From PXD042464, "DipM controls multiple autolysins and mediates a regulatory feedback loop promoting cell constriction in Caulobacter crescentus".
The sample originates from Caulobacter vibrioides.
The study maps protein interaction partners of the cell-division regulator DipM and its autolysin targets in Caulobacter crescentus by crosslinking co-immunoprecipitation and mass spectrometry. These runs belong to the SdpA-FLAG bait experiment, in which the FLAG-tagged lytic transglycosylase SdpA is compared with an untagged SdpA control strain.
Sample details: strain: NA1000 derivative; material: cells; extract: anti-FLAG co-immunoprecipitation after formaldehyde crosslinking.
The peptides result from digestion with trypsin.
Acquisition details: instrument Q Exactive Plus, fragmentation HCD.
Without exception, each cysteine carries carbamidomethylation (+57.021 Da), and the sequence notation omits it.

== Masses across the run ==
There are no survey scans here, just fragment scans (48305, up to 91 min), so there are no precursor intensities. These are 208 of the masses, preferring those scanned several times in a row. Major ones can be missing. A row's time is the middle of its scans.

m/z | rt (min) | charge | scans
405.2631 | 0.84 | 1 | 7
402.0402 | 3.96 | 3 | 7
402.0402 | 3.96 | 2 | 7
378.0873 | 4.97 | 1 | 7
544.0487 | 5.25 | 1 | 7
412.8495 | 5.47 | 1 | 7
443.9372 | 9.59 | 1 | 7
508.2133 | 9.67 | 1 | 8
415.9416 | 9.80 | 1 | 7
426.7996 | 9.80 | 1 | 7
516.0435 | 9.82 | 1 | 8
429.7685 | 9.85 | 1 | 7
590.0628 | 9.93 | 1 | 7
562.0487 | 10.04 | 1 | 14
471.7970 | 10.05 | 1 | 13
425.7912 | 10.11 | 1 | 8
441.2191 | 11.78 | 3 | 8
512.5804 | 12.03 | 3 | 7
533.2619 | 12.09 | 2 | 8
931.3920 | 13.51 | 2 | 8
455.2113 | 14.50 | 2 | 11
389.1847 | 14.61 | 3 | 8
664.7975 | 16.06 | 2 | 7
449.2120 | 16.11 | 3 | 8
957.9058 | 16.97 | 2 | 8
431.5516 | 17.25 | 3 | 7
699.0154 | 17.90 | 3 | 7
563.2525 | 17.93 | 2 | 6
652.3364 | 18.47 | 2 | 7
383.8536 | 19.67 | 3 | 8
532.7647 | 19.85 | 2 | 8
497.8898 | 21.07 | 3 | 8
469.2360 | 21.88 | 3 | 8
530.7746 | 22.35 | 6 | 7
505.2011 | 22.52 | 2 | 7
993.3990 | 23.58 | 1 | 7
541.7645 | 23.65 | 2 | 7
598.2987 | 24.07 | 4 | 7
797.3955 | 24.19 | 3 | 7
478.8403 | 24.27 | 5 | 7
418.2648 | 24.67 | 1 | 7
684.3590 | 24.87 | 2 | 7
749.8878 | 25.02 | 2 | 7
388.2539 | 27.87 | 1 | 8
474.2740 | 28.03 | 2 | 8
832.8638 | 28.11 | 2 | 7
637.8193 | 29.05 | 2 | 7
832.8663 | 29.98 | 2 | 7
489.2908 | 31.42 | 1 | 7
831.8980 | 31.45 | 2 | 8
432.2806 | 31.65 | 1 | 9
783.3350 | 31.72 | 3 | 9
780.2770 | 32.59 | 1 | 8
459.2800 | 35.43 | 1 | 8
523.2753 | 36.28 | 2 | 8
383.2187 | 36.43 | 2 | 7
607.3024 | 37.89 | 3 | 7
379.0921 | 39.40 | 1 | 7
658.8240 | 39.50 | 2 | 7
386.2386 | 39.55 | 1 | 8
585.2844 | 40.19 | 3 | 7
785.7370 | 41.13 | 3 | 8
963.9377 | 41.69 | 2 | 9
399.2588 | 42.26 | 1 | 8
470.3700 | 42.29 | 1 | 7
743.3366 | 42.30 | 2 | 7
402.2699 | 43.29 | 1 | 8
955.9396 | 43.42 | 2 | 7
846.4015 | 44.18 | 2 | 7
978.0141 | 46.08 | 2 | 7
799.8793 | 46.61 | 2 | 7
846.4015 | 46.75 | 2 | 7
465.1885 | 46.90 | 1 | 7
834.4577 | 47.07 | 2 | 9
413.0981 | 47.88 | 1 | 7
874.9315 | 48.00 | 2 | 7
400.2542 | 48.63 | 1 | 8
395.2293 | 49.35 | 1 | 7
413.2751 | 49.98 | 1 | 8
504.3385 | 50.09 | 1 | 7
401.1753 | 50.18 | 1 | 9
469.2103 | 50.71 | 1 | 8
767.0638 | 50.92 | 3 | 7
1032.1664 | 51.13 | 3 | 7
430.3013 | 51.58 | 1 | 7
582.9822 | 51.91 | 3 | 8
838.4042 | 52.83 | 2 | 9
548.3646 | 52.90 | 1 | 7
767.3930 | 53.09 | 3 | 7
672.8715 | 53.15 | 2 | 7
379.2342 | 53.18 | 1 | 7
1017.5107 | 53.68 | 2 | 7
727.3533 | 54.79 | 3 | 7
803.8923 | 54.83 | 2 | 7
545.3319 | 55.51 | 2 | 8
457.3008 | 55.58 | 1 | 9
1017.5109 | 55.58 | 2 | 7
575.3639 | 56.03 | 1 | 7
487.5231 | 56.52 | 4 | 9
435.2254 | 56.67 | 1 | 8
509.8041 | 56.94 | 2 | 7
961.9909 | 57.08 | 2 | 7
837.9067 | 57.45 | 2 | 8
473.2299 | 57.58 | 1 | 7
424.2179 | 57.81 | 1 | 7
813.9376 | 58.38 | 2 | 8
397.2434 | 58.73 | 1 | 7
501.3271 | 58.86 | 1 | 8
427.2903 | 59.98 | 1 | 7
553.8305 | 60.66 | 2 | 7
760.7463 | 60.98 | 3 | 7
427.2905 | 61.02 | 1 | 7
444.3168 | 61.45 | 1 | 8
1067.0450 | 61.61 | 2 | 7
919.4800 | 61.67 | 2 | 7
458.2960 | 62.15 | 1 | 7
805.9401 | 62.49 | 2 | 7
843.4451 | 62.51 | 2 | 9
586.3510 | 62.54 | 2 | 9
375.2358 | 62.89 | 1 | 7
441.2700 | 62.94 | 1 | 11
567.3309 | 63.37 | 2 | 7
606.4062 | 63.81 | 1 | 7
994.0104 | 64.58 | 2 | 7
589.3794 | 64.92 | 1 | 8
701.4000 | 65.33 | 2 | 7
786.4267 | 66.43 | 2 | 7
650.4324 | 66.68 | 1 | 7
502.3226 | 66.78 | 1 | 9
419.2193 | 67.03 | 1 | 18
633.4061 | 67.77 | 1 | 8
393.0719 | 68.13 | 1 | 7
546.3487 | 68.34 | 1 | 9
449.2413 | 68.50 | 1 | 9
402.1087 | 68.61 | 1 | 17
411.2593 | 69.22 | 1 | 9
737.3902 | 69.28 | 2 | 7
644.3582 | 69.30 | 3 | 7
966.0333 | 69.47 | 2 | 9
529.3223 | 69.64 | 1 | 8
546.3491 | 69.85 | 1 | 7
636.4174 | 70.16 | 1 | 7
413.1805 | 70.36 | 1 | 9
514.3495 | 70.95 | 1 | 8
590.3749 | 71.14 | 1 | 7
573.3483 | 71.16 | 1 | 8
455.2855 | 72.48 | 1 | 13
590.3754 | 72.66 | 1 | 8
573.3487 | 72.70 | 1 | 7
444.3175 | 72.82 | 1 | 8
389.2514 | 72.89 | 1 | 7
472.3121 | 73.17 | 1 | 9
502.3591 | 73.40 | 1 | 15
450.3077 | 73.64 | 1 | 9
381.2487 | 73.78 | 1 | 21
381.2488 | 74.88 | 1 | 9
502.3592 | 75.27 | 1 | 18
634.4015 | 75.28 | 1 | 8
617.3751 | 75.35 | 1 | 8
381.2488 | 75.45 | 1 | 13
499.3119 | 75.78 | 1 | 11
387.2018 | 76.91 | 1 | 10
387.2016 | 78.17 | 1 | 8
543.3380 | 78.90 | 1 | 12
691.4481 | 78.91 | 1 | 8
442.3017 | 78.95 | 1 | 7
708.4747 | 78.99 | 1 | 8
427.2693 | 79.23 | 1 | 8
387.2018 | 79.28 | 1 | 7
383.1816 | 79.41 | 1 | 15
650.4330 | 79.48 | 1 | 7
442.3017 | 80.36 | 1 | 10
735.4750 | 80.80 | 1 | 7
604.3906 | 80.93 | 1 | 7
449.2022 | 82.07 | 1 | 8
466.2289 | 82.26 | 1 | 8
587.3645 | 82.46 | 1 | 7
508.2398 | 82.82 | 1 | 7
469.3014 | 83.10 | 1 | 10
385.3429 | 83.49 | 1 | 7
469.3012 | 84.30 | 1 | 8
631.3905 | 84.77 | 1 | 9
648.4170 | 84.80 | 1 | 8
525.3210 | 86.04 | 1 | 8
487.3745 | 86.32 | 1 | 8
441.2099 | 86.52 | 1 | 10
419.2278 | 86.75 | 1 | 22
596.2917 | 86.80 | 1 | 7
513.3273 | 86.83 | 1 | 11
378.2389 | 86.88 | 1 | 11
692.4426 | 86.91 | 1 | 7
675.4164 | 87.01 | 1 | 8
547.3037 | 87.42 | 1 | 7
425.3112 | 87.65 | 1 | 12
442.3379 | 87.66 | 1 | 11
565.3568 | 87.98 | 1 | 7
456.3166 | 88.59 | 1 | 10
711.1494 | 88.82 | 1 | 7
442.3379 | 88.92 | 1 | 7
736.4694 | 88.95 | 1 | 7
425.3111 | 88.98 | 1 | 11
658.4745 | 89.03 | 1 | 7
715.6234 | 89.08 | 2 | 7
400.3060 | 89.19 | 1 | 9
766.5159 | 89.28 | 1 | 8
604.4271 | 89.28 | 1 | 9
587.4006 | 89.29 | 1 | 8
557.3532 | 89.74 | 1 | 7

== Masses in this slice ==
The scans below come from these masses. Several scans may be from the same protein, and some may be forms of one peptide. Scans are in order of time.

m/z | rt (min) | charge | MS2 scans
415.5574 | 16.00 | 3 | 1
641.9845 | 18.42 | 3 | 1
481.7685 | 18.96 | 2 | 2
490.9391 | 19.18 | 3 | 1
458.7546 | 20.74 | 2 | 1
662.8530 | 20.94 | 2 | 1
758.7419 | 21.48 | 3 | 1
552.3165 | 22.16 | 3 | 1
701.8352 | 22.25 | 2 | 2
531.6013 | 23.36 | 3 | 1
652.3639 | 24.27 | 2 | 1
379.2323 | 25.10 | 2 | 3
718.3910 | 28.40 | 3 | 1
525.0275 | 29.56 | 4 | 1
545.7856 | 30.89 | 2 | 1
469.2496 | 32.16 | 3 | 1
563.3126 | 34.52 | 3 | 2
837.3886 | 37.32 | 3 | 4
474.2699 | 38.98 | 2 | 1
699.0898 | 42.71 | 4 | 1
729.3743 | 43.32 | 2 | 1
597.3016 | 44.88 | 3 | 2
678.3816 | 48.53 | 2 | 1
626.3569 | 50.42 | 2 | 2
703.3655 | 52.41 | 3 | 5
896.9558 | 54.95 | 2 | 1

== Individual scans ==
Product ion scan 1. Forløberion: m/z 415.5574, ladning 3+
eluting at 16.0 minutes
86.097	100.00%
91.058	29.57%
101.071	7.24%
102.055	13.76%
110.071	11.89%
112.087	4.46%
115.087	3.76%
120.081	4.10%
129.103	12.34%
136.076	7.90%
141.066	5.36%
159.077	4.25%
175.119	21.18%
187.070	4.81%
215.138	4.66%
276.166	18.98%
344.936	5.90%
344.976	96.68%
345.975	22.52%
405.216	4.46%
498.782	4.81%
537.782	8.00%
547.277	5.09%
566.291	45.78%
Fragment ions: 175.119 -> y_1 +R | 276.166 -> y_2 +T | 547.277 -> y_5 +AAE | 537.782 -> y_9++ | 566.291 -> y_10++ +G | 159.077 -> GE-CO internal | 187.070 -> GE internal | 86.097 -> imm. L/I | 102.055 -> imm. E | 112.087 -> imm. R-NH3
Candidate sequences: {"LGERLEAAETR": "almost certain, 99%"}
Source protein: Localization factor PodJL (podJ, B8GXA0)

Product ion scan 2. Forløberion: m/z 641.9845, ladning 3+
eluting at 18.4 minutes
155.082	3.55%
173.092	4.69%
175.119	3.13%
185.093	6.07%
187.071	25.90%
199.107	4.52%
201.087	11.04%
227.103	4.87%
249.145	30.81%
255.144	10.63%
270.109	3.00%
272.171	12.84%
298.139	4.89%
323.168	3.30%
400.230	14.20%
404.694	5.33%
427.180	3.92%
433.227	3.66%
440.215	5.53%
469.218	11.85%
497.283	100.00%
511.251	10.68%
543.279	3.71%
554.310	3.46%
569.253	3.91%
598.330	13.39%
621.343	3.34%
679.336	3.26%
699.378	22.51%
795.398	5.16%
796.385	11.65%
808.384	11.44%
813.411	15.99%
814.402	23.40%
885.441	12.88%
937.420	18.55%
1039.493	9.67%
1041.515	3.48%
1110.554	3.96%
Fragment ions: 175.119 -> y_1 +R | 272.171 -> y_2 +P | 400.230 -> y_4 +GA | 497.283 -> y_5 +P | 249.145 -> y_5++ | 598.330 -> y_6 +T | 699.378 -> y_7 +T | 814.402 -> y_8 +D | 885.441 -> y_9 +A | 543.279 -> b_5 | 813.411 -> b_8 +VNG | 255.144 -> y_2-NH3 | 298.139 -> b_3-NH3 | 199.107 -> b_4-NH3++ | 795.398 -> b_8-H2O | 796.385 -> b_8-NH3 | 511.251 -> b_10-H2O++ | 155.082 -> GP internal | 173.092 -> EA-CO internal | 187.071 -> AD internal | 201.087 -> EA internal | 227.103 -> PE internal
Candidate sequences: {"KADVEVNGPEADTTPGAPR": "almost certain, 99%"}
Source protein: Localization factor PodJL (podJ, B8GXA0)

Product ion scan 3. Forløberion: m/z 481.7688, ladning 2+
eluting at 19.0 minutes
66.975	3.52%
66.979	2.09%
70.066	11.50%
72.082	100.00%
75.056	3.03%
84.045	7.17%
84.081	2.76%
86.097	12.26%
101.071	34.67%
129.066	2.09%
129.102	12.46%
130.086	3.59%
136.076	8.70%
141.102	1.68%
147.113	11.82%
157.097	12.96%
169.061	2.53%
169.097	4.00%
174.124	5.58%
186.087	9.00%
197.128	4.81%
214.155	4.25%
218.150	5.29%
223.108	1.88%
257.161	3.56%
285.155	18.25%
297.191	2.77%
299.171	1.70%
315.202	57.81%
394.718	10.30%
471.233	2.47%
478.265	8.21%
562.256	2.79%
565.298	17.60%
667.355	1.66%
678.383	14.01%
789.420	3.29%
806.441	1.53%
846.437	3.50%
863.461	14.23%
Fragment ions: 147.113 -> y_1 +K | 218.150 -> y_2 +A | 315.202 -> y_3 +P | 478.265 -> y_4 +Y | 565.298 -> y_5 +S | 678.383 -> y_6 +I | 806.441 -> y_7 +Q | 863.461 -> y_8 +G | 157.097 -> b_2 +VG | 285.155 -> b_3 +Q | 130.086 -> y_1-NH3 | 297.191 -> y_3-H2O | 789.420 -> y_7-NH3 | 394.718 -> y_7-H2O++ | 846.437 -> y_8-NH3 | 129.102 -> a_2 | 257.161 -> a_3 | 141.102 -> PA-CO internal | 169.097 -> PA internal | 186.087 -> GQ internal | 299.171 -> GQI internal | 70.066 -> imm. P | 72.082 -> imm. V | 84.045 -> imm. Q-NH3 | 84.081 -> imm. K-NH3 | 86.097 -> imm. L/I | 101.071 -> imm. Q | 136.076 -> imm. Y
Candidate sequences: {"VGQISYPAK": "almost certain, 99%"}
Source protein: Probable transcriptional regulatory protein CCNA_03352 (CCNA_03352, B8H462)

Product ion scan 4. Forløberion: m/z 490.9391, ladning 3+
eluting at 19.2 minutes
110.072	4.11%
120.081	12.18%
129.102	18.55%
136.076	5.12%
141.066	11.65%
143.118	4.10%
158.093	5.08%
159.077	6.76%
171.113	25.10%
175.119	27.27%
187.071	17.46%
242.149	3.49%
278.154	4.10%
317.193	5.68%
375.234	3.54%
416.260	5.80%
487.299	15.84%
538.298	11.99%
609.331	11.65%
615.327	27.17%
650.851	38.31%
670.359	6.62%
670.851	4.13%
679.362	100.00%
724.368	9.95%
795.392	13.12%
Fragment ions: 175.119 -> y_1 +R | 317.193 -> y_3 +AA | 416.260 -> y_4 +V | 487.299 -> y_5 +A | 615.327 -> y_11++ | 650.851 -> y_12++ +A | 679.362 -> y_13++ +G | 171.113 -> b_2 +LG | 242.149 -> b_3 +A | 158.093 -> y_1-NH3 | 670.359 -> y_13-H2O++ | 670.851 -> y_13-NH3++ | 143.118 -> a_2 | 141.066 -> AS-H2O internal | 159.077 -> AS internal
Candidate sequences: {"LGASEREQIAVAAR": "almost certain, 99%"}
Source protein: Localization factor PodJL (podJ, B8GXA0)

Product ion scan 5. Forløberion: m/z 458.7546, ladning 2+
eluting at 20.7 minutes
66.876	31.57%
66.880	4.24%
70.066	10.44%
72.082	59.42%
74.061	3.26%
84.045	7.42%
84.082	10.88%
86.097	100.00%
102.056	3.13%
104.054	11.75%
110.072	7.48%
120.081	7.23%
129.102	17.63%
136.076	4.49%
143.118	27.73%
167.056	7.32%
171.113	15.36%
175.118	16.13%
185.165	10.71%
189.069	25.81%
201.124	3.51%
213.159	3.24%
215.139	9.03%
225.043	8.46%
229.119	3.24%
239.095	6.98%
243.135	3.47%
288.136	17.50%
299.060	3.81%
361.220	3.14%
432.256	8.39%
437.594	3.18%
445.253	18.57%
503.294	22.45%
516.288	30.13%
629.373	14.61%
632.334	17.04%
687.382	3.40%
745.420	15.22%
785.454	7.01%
Fragment ions: 175.118 -> y_1 +R | 445.253 -> y_5 | 516.288 -> y_6 +A | 629.373 -> y_7 +I | 785.454 -> y_9 +GV | 189.069 -> b_2 +MG | 288.136 -> b_3 +V | 185.165 -> VI-CO internal | 213.159 -> VI internal | 72.082 -> imm. V | 86.097 -> imm. L/I | 104.054 -> imm. M
Candidate sequences: {"MGVIAGAAAR": "almost certain, 99%"}
Source protein: Response regulator PleD (pleD, B8GZM2)
Further peaks fit a co-eluting peptide: AVIEAAVSR (2+), giving 171.113 -> b_2 | 361.220 -> y_3 | 432.256 -> y_4 | 503.294 -> y_5 | 632.334 -> y_6 | 745.420 -> y_7

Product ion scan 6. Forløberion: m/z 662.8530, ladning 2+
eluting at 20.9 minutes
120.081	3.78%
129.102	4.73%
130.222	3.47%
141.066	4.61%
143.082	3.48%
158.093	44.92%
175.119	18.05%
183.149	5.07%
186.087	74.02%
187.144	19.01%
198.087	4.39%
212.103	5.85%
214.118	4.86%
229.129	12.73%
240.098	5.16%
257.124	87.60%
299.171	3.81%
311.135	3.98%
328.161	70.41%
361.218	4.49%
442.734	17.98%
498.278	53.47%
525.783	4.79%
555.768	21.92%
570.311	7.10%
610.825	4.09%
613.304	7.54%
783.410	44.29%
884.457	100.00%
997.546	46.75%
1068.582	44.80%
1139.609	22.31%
Fragment ions: 175.119 -> y_1 +R | 361.218 -> y_3 +SV | 498.278 -> y_4 +H | 613.304 -> y_5 +D | 783.410 -> y_7 +GI | 884.457 -> y_8 +T | 442.734 -> y_8++ | 997.546 -> y_9 +I | 1068.582 -> y_10 +A | 1139.609 -> y_11 +A | 570.311 -> y_11++ | 186.087 -> b_2 +NA | 257.124 -> b_3 +A | 328.161 -> b_4 +A | 525.783 -> y_10-H2O++ | 240.098 -> b_3-NH3 | 311.135 -> b_4-NH3 | 158.093 -> a_2 | 229.129 -> a_3 | 143.082 -> AA internal | 214.118 -> AAA internal
Candidate sequences: {"NAAAITGIDHSVR": "almost certain, 99%"}
Source protein: Localization factor PodJL (podJ, B8GXA0)

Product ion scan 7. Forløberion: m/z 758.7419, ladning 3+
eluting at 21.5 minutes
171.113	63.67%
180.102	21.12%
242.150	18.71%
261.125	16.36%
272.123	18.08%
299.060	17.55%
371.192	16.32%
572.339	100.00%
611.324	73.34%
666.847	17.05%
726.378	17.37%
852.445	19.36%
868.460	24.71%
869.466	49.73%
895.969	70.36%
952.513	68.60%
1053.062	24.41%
Fragment ions: 572.339 -> y_5 | 895.969 -> y_16++ | 952.513 -> y_17++ +L | 171.113 -> b_2 +VA | 242.150 -> b_3 +A | 371.192 -> b_4 +E | 272.123 -> AAE internal
Candidate sequences: {"VAAELGVEHRPVIESDPEKAK": "highly likely, 90%"}
Source protein: Response regulator PleD (pleD, B8GZM2)

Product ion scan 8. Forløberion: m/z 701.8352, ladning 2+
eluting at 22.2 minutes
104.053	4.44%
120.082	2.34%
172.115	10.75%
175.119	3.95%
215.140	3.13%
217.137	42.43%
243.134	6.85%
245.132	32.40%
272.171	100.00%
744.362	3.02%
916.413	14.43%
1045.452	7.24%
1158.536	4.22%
Fragment ions: 175.119 -> y_1 +R | 272.171 -> y_2 +P | 744.362 -> y_7 | 916.413 -> y_9 +GD | 1045.452 -> y_10 +E | 1158.536 -> y_11 +I | 245.132 -> b_2 +MI | 217.137 -> a_2 | 215.140 -> IE-CO internal | 243.134 -> IE internal | 104.053 -> imm. M
Candidate sequences: {"MIIEGDGQTADPR": "almost certain, 99%"}
Source protein: Localization factor PodJL (podJ, B8GXA0)

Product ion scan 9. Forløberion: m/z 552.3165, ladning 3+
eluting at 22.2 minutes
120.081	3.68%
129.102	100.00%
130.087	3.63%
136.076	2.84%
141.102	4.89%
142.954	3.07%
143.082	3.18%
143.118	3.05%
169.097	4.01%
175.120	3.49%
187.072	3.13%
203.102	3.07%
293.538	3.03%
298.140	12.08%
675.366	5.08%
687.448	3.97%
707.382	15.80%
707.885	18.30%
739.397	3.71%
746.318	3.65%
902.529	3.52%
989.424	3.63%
Fragment ions: none made
Candidate sequences: none found

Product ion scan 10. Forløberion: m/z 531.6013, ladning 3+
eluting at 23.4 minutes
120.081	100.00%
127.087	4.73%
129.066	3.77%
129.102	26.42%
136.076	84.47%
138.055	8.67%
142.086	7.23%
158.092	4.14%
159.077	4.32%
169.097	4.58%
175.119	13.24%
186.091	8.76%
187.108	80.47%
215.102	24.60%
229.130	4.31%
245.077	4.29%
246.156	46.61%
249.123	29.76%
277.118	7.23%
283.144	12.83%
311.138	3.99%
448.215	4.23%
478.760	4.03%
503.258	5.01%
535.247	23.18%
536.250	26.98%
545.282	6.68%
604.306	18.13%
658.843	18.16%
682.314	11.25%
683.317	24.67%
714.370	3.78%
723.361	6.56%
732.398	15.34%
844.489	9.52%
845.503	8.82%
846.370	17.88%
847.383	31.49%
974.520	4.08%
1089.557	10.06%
Fragment ions: 175.119 -> y_1 +R | 246.156 -> y_2 +A | 503.258 -> y_4 +EQ | 604.306 -> y_5 +T | 732.398 -> y_6 +K | 974.520 -> y_8 +EL | 1089.557 -> y_9 +D | 545.282 -> y_9++ | 658.843 -> y_12++ +GAV | 723.361 -> y_13++ +E | 277.118 -> b_2 +FE | 158.092 -> y_1-NH3 | 229.130 -> y_2-NH3 | 478.760 -> y_8-H2O++ | 249.123 -> a_2 | 129.066 -> GA internal | 187.108 -> VD-CO internal | 215.102 -> VD internal | 245.077 -> DE internal | 120.081 -> imm. F
Candidate sequences: {"FEGAVDELKTEQAR": "almost certain, 99%"}
Source protein: Localization factor PodJL (podJ, B8GXA0)

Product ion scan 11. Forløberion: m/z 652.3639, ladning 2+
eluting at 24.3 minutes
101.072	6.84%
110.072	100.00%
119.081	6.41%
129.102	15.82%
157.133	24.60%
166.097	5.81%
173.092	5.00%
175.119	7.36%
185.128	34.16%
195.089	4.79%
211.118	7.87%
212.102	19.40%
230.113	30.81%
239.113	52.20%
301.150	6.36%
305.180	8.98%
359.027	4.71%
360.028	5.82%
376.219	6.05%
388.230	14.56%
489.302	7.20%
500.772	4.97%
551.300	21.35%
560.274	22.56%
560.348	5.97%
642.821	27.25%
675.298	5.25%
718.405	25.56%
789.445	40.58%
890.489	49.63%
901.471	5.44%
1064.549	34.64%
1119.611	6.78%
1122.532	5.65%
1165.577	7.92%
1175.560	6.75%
Fragment ions: 305.180 -> y_3 +SAK | 376.219 -> y_4 +A | 489.302 -> y_5 +L | 560.348 -> y_6 +A | 718.405 -> y_8 +SA | 789.445 -> y_9 +A | 890.489 -> y_10 +T | 1119.611 -> y_12 +TQ | 185.128 -> b_2 +LA | 129.102 -> y_1-H2O | 500.772 -> y_11-H2O++ | 551.300 -> y_12-H2O++ | 157.133 -> a_2 | 212.102 -> ASA-H2O internal | 230.113 -> ASA internal | 301.150 -> ATQ internal | 101.072 -> imm. Q
Candidate sequences: {"LATQTASAALASAK": "almost certain, 99%"}
Source protein: Multidrug resistance efflux pump (CCNA_02174, A0A0H3CA08)
Further peaks fit a co-eluting peptide: HTYLLDGDNVR (2+), giving 175.119 -> y_1 | 239.113 -> b_2 | 388.230 -> y_3 | 560.274 -> y_5 | 901.471 -> y_8 | 1165.577 -> y_10

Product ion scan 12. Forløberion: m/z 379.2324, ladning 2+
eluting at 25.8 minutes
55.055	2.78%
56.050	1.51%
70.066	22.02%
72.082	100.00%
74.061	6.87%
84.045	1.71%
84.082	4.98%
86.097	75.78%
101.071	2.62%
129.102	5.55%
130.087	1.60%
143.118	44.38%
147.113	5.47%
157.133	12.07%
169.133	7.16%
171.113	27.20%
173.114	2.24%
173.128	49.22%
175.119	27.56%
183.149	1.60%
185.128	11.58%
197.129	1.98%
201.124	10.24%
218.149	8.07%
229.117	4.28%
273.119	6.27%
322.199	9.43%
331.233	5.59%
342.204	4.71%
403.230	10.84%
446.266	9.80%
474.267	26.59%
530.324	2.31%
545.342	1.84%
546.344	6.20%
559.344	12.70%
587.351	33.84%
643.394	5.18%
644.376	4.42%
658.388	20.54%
Fragment ions: 175.119 -> y_1 +R | 403.230 -> y_3 +LD | 474.267 -> y_4 +A | 587.351 -> y_5 +L | 658.388 -> y_6 +A | 171.113 -> b_2 +VA | 273.119 -> y_2-NH3 | 143.118 -> a_2 | 157.133 -> AL-CO internal | 185.128 -> AL internal | 201.124 -> LD-CO internal | 229.117 -> LD internal | 72.082 -> imm. V | 86.097 -> imm. L/I
Candidate sequences: {"VALALDR": "almost certain, 99%"}
Source protein: Localization factor PodJL (podJ, B8GXA0)

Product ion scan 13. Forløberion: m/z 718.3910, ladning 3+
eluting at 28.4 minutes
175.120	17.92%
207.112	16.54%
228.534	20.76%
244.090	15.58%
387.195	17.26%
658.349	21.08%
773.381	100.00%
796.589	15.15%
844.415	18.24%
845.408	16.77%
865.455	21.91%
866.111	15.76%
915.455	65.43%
Fragment ions: 175.120 -> y_1 +R | 773.381 -> y_7 | 387.195 -> y_7++ | 844.415 -> y_8 +A | 915.455 -> y_9 +A
Candidate sequences: {"KLKQEAEAIGAVAAPTDVADR": "about even, 60%"}
Source protein: Short chain dehydrogenase (CCNA_03799, A0A0H3CG21), if the peptide is right

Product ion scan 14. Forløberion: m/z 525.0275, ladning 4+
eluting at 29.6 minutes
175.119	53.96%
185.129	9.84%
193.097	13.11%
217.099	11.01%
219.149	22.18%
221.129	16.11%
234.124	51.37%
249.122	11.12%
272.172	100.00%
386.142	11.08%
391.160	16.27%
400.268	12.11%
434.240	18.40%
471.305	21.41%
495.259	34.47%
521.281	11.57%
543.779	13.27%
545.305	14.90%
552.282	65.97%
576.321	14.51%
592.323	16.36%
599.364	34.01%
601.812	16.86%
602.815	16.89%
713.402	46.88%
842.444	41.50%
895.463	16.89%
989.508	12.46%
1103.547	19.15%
Fragment ions: 175.119 -> y_1 +R | 272.172 -> y_2 +P | 400.268 -> y_3 +K | 471.305 -> y_4 +A | 599.364 -> y_5 +Q | 713.402 -> y_6 +N | 842.444 -> y_7 +E | 989.508 -> y_8 +F | 495.259 -> y_8++ | 1103.547 -> y_9 +N | 552.282 -> y_9++ | 601.812 -> y_10++ +V | 895.463 -> b_8 | 543.779 -> y_9-NH3++ | 221.129 -> FT-CO internal | 249.122 -> FT internal | 391.160 -> NFE internal
Candidate sequences: {"AKGKDFTFVNFENQAKPR": "almost certain, 99%"}
Source protein: DegP/HtrA-family serine protease (CCNA_02846, A0A0H3CA51)

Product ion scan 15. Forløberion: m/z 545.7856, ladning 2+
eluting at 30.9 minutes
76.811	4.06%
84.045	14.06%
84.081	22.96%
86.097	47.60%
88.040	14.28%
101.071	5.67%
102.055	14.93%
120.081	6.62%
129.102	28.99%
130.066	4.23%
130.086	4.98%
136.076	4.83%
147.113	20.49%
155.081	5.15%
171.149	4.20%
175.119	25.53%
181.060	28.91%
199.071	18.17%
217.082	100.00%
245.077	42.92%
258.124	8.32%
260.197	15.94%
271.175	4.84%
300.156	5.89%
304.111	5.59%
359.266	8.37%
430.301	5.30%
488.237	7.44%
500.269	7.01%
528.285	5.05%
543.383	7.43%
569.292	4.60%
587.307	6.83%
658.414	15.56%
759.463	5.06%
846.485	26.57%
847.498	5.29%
Fragment ions: 147.113 -> y_1 +K | 260.197 -> y_2 +I | 359.266 -> y_3 +V | 430.301 -> y_4 +A | 543.383 -> y_5 +L | 658.414 -> y_6 +D | 759.463 -> y_7 +T | 846.485 -> y_8 +S | 245.077 -> b_2 +DE | 129.102 -> y_1-H2O | 130.086 -> y_1-NH3 | 88.040 -> a_1 | 217.082 -> a_2 | 304.111 -> a_3 | 300.156 -> DLA internal | 84.045 -> imm. E-H2O | 84.081 -> imm. K-NH3 | 86.097 -> imm. L/I | 102.055 -> imm. E
Candidate sequences: {"DESTDLAVIK": "almost certain, 99%"}
Source protein: DegP/HtrA-family serine protease (CCNA_02846, A0A0H3CA51)

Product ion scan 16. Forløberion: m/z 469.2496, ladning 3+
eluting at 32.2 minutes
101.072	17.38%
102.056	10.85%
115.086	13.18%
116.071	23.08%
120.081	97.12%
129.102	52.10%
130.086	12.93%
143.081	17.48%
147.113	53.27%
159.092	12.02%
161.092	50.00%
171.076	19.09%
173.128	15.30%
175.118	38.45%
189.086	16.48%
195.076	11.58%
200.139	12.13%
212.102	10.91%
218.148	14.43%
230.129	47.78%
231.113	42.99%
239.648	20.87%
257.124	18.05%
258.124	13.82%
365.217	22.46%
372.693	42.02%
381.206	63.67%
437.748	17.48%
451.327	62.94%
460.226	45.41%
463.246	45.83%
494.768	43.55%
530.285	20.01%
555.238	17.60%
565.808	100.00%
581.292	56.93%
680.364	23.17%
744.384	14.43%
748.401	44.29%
Fragment ions: 175.118 -> y_1 +R | 239.648 -> y_3++ +RF | 381.206 -> y_6++ +PAD | 437.748 -> y_7++ +L | 494.768 -> y_8++ +N | 530.285 -> y_9++ +A | 565.808 -> y_10++ +A | 744.384 -> y_6-NH3 | 372.693 -> y_6-NH3++ | 258.124 -> b_2-H2O | 101.072 -> a_1 | 463.246 -> parent-H2O+++ | 115.086 -> AA-CO internal | 143.081 -> AA internal | 257.124 -> AAN internal | 120.081 -> imm. F
Candidate sequences: {"QFAANLPADRFR": "almost certain, 99%"}
Source protein: Ribosomal RNA small subunit methyltransferase H (rsmH, B8H0A2)

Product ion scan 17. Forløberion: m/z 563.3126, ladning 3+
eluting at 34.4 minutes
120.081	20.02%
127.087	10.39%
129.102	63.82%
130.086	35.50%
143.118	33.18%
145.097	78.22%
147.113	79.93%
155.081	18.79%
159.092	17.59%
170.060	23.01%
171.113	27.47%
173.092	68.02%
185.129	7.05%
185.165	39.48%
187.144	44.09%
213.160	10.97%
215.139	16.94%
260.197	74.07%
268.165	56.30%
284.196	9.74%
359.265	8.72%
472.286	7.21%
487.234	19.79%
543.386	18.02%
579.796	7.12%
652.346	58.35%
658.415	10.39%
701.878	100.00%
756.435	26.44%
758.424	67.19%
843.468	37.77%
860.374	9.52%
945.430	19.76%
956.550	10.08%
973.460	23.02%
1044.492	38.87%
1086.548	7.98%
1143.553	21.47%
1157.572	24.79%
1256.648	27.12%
Relative to scan 15, this peptide measures about 597.36 Da heavier. Shared peaks include that scan's y_1, y_2, y_3, y_5 and y_6.
Fragment ions: 147.113 -> y_1 +K | 260.197 -> y_2 +I | 359.265 -> y_3 +V | 543.386 -> y_5 +LA | 658.415 -> y_6 +D | 652.346 -> y_12++ | 701.878 -> y_13++ +V | 758.424 -> y_14++ +L | 173.092 -> b_2 +AT | 129.102 -> y_1-H2O | 130.086 -> y_1-NH3 | 155.081 -> b_2-H2O | 268.165 -> b_3-H2O | 145.097 -> a_2 | 143.118 -> AV-CO internal | 171.113 -> AV internal | 185.129 -> LA internal | 185.165 -> LV-CO internal | 187.144 -> TL-CO internal | 213.160 -> LV internal | 215.139 -> TL internal | 284.196 -> LAV internal
Candidate sequences: {"ATLVGRDESTDLAVIK": "almost certain, 99%"}
Source protein: DegP/HtrA-family serine protease (CCNA_02846, A0A0H3CA51)

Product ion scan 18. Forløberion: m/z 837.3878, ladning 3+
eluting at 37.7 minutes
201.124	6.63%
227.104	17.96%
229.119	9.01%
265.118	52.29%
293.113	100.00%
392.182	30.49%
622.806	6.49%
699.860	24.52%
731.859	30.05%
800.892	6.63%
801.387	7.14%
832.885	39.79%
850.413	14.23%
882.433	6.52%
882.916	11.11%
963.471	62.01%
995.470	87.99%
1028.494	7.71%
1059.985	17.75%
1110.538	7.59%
Fragment ions: 850.413 -> y_7 | 622.806 -> y_11++ | 731.859 -> y_13++ +FA | 832.885 -> y_15++ +SD | 995.470 -> y_18++ +PEV | 1059.985 -> y_19++ +E | 293.113 -> b_2 +YE | 392.182 -> b_3 +V | 699.860 -> y_13-CH4SO++ | 800.892 -> y_15-CH4SO++ | 963.471 -> y_18-CH4SO++ | 265.118 -> a_2 | 201.124 -> EV-CO internal | 227.104 -> EP internal | 229.119 -> EV internal | 801.387 -> y_15-CH4SO++ iso1
Candidate sequences: {"YEVEPEVSDFAPAEPSRPM[+15.9949]STR": "highly likely, 90%"}
Source protein: Localization factor PodJL (podJ, B8GXA0)

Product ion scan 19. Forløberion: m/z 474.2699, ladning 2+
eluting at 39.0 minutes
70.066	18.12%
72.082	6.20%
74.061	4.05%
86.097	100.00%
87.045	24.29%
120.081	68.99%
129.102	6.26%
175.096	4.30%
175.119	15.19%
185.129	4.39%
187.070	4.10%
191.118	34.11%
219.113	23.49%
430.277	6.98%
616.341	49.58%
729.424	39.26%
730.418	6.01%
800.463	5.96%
Fragment ions: 175.119 -> y_1 +R | 430.277 -> y_4 +ALA | 616.341 -> y_6 +GE | 729.424 -> y_7 +I | 800.463 -> y_8 +A | 219.113 -> b_2 +FA | 191.118 -> a_2 | 185.129 -> AI internal | 187.070 -> GE internal | 86.097 -> imm. L/I | 120.081 -> imm. F
Candidate sequences: {"FAIGEALAR": "almost certain, 99%"}
Source protein: Signal peptide peptidase A (sppA, A0A0H3C8B4)

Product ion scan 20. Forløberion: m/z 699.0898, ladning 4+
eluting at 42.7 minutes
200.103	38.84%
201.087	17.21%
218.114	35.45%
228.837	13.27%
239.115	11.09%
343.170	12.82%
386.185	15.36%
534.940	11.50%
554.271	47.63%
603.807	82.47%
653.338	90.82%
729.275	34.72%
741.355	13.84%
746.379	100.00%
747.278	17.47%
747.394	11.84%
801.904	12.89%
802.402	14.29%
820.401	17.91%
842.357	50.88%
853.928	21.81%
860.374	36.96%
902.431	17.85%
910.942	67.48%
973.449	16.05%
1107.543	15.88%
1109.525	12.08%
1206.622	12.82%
Fragment ions: 1107.543 -> y_9 | 554.271 -> y_9++ | 1206.622 -> y_10 +V | 603.807 -> y_10++
Candidate sequences: {"TNLGQAVSNCGNGTRGVWFPRGAAM[+15.9949]R": "about even, 60%"}
Source protein: TonB-dependent receptor (CCNA_02895, A0A0H3CBQ7), if the peptide is right

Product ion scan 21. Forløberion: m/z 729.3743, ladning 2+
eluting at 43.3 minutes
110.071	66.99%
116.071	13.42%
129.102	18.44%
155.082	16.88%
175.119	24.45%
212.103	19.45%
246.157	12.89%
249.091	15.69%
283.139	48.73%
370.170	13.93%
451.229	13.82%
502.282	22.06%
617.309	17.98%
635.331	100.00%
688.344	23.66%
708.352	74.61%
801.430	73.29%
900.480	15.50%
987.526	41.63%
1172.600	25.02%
Fragment ions: 175.119 -> y_1 +R | 502.282 -> y_4 +MPV | 617.309 -> y_5 +D | 688.344 -> y_6 +A | 801.430 -> y_7 +L | 900.480 -> y_8 +V | 987.526 -> y_9 +S | 1172.600 -> y_12 +GGA | 635.331 -> y_13++ +P | 155.082 -> PG internal | 212.103 -> PGG internal | 283.139 -> PGGA internal | 370.170 -> PGGAS internal
Candidate sequences: {"STPGGASVLADMPVR": "almost certain, 99%"}
Source protein: Signal peptide peptidase A (sppA, A0A0H3C8B4)

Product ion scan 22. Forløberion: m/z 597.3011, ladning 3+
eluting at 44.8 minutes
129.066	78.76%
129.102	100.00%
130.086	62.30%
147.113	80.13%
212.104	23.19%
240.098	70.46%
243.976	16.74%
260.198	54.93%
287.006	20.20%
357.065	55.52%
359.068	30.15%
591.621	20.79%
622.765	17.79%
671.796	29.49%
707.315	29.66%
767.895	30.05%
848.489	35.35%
Fragment ions: 147.113 -> y_1 +K | 260.198 -> y_2 +L | 848.489 -> y_8 | 129.102 -> y_1-H2O | 130.086 -> y_1-NH3 | 240.098 -> b_2-NH3 | 671.796 -> b_12-H2O++ | 707.315 -> b_13-H2O++ | 591.621 -> parent-NH3+++
Candidate sequences: {"QQSEANFHGFDVAVLK": "about even, 60%"}
Source protein: Glycine--tRNA ligase alpha subunit (glyQ, B8H516), if the peptide is right

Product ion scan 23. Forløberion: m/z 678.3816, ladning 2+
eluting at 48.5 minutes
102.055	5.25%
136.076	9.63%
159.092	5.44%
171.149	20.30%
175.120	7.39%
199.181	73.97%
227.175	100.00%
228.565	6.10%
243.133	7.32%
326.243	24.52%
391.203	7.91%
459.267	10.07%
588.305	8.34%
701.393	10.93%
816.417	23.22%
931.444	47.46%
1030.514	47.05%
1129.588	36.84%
Fragment ions: 175.120 -> y_1 +R | 459.267 -> y_4 +ANV | 588.305 -> y_5 +E | 701.393 -> y_6 +I | 816.417 -> y_7 +D | 931.444 -> y_8 +D | 1030.514 -> y_9 +V | 1129.588 -> y_10 +V | 227.175 -> b_2 +IL | 326.243 -> b_3 +V | 199.181 -> a_2 | 243.133 -> IE internal | 102.055 -> imm. E
Candidate sequences: {"ILVVDDIEANVR": "almost certain, 99%"}
Source protein: Response regulator PleD (pleD, B8GZM2)

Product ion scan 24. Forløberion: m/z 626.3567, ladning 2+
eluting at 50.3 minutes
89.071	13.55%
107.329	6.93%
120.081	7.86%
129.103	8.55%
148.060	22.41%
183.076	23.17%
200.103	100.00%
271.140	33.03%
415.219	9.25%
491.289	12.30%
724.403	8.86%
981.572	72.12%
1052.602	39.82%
Fragment ions: 148.060 -> y_1 +E | 415.219 -> y_4 +PGL | 981.572 -> y_9 | 491.289 -> y_9++ | 1052.602 -> y_10 +A | 200.103 -> b_2 +AQ | 271.140 -> b_3 +A | 724.403 -> b_7 | 183.076 -> b_2-NH3
Candidate sequences: {"AQAPSLRIPGLE": "highly likely, 90%"}
Source protein: DegP/HtrA-family serine protease (CCNA_02846, A0A0H3CA51)

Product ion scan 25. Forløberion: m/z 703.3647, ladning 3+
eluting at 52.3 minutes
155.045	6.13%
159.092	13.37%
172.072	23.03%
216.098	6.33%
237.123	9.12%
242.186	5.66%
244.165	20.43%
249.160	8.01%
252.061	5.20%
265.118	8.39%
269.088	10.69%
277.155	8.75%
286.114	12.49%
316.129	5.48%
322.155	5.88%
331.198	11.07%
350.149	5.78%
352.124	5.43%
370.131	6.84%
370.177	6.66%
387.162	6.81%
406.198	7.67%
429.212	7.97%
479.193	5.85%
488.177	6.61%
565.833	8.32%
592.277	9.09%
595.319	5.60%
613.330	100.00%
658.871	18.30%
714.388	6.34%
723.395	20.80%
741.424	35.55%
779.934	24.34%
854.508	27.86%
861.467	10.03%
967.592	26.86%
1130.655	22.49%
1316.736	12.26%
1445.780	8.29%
Fragment ions: none made
Candidate sequences: unidentified

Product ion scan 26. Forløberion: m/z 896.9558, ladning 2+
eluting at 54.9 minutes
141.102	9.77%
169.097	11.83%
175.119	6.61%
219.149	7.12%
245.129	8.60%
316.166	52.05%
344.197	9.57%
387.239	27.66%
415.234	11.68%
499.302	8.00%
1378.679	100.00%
Fragment ions: 175.119 -> y_1 +R | 499.302 -> y_4 +PQV | 1378.679 -> y_12 | 169.097 -> b_2 +AP | 316.166 -> b_3 +F | 415.234 -> b_4 +V | 141.102 -> a_2 | 387.239 -> a_4 | 245.129 -> PF internal | 344.197 -> PFV internal
Candidate sequences: {"APFVPSSFCSLTPQVR": "highly likely, 90%"}
Source protein: TonB-dependent receptor (CCNA_02895, A0A0H3CBQ7)

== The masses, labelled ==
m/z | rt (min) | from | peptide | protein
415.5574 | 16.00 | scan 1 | LGERLEAAETR | podJ
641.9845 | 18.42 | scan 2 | KADVEVNGPEADTTPGAPR | podJ
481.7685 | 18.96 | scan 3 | VGQISYPAK | CCNA_03352
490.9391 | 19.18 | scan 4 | LGASEREQIAVAAR | podJ
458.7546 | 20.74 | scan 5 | MGVIAGAAAR | pleD
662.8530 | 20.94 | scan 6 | NAAAITGIDHSVR | podJ
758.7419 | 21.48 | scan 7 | VAAELGVEHRPVIESDPEKAK | pleD
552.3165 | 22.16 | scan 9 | unknown | -
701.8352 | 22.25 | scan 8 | MIIEGDGQTADPR | podJ
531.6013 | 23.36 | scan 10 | FEGAVDELKTEQAR | podJ
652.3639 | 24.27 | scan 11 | LATQTASAALASAK | Multidrug resistance efflux pump (A0A0H3CA08)
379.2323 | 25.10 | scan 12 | VALALDR | podJ
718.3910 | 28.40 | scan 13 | KLKQEAEAIGAVAAPTDVADR (uncertain) | Short chain dehydrogenase (A0A0H3CG21), if the peptide is right
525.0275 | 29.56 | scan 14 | AKGKDFTFVNFENQAKPR | DegP/HtrA-family serine protease (A0A0H3CA51)
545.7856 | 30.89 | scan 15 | DESTDLAVIK | DegP/HtrA-family serine protease (A0A0H3CA51)
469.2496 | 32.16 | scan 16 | QFAANLPADRFR | rsmH
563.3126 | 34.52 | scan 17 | ATLVGRDESTDLAVIK | DegP/HtrA-family serine protease (A0A0H3CA51)
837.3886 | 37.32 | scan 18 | YEVEPEVSDFAPAEPSRPM[+15.9949]STR | podJ
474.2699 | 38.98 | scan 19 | FAIGEALAR | sppA
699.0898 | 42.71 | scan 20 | TNLGQAVSNCGNGTRGVWFPRGAAM[+15.9949]R (uncertain) | TonB-dependent receptor (A0A0H3CBQ7), if the peptide is right
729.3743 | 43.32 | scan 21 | STPGGASVLADMPVR | sppA
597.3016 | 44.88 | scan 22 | QQSEANFHGFDVAVLK (uncertain) | glyQ, if the peptide is right
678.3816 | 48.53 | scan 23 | ILVVDDIEANVR | pleD
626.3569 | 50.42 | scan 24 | AQAPSLRIPGLE | DegP/HtrA-family serine protease (A0A0H3CA51)
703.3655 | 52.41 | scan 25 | unknown | -
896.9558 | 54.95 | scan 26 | APFVPSSFCSLTPQVR | TonB-dependent receptor (A0A0H3CBQ7)

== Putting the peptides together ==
- Scans 1, 2, 4, 6, 8, 10, 12 and 18: 8 peptides of Localization factor PodJL (podJ, B8GXA0). These scans cover residues 38-50, 86-92, 104-116, 122-149, 221-231, 560-581 and 682-700 of its 974 residues.
- Scans 5, 7 and 23: 3 peptides of Response regulator PleD (pleD, B8GZM2). These scans cover residues 5-16, 139-148 and 169-189 of its 454 residues.
- Scans 14, 15, 17 and 24: 4 peptides of DegP/HtrA-family serine protease (CCNA_02846, A0A0H3CA51). These scans cover residues 81-92, 166-181 and 187-204 of its 530 residues.
- Scans 19 and 21: 2 peptides of Signal peptide peptidase A (sppA, A0A0H3C8B4). These scans cover residues 416-424 and 580-594 of its 594 residues.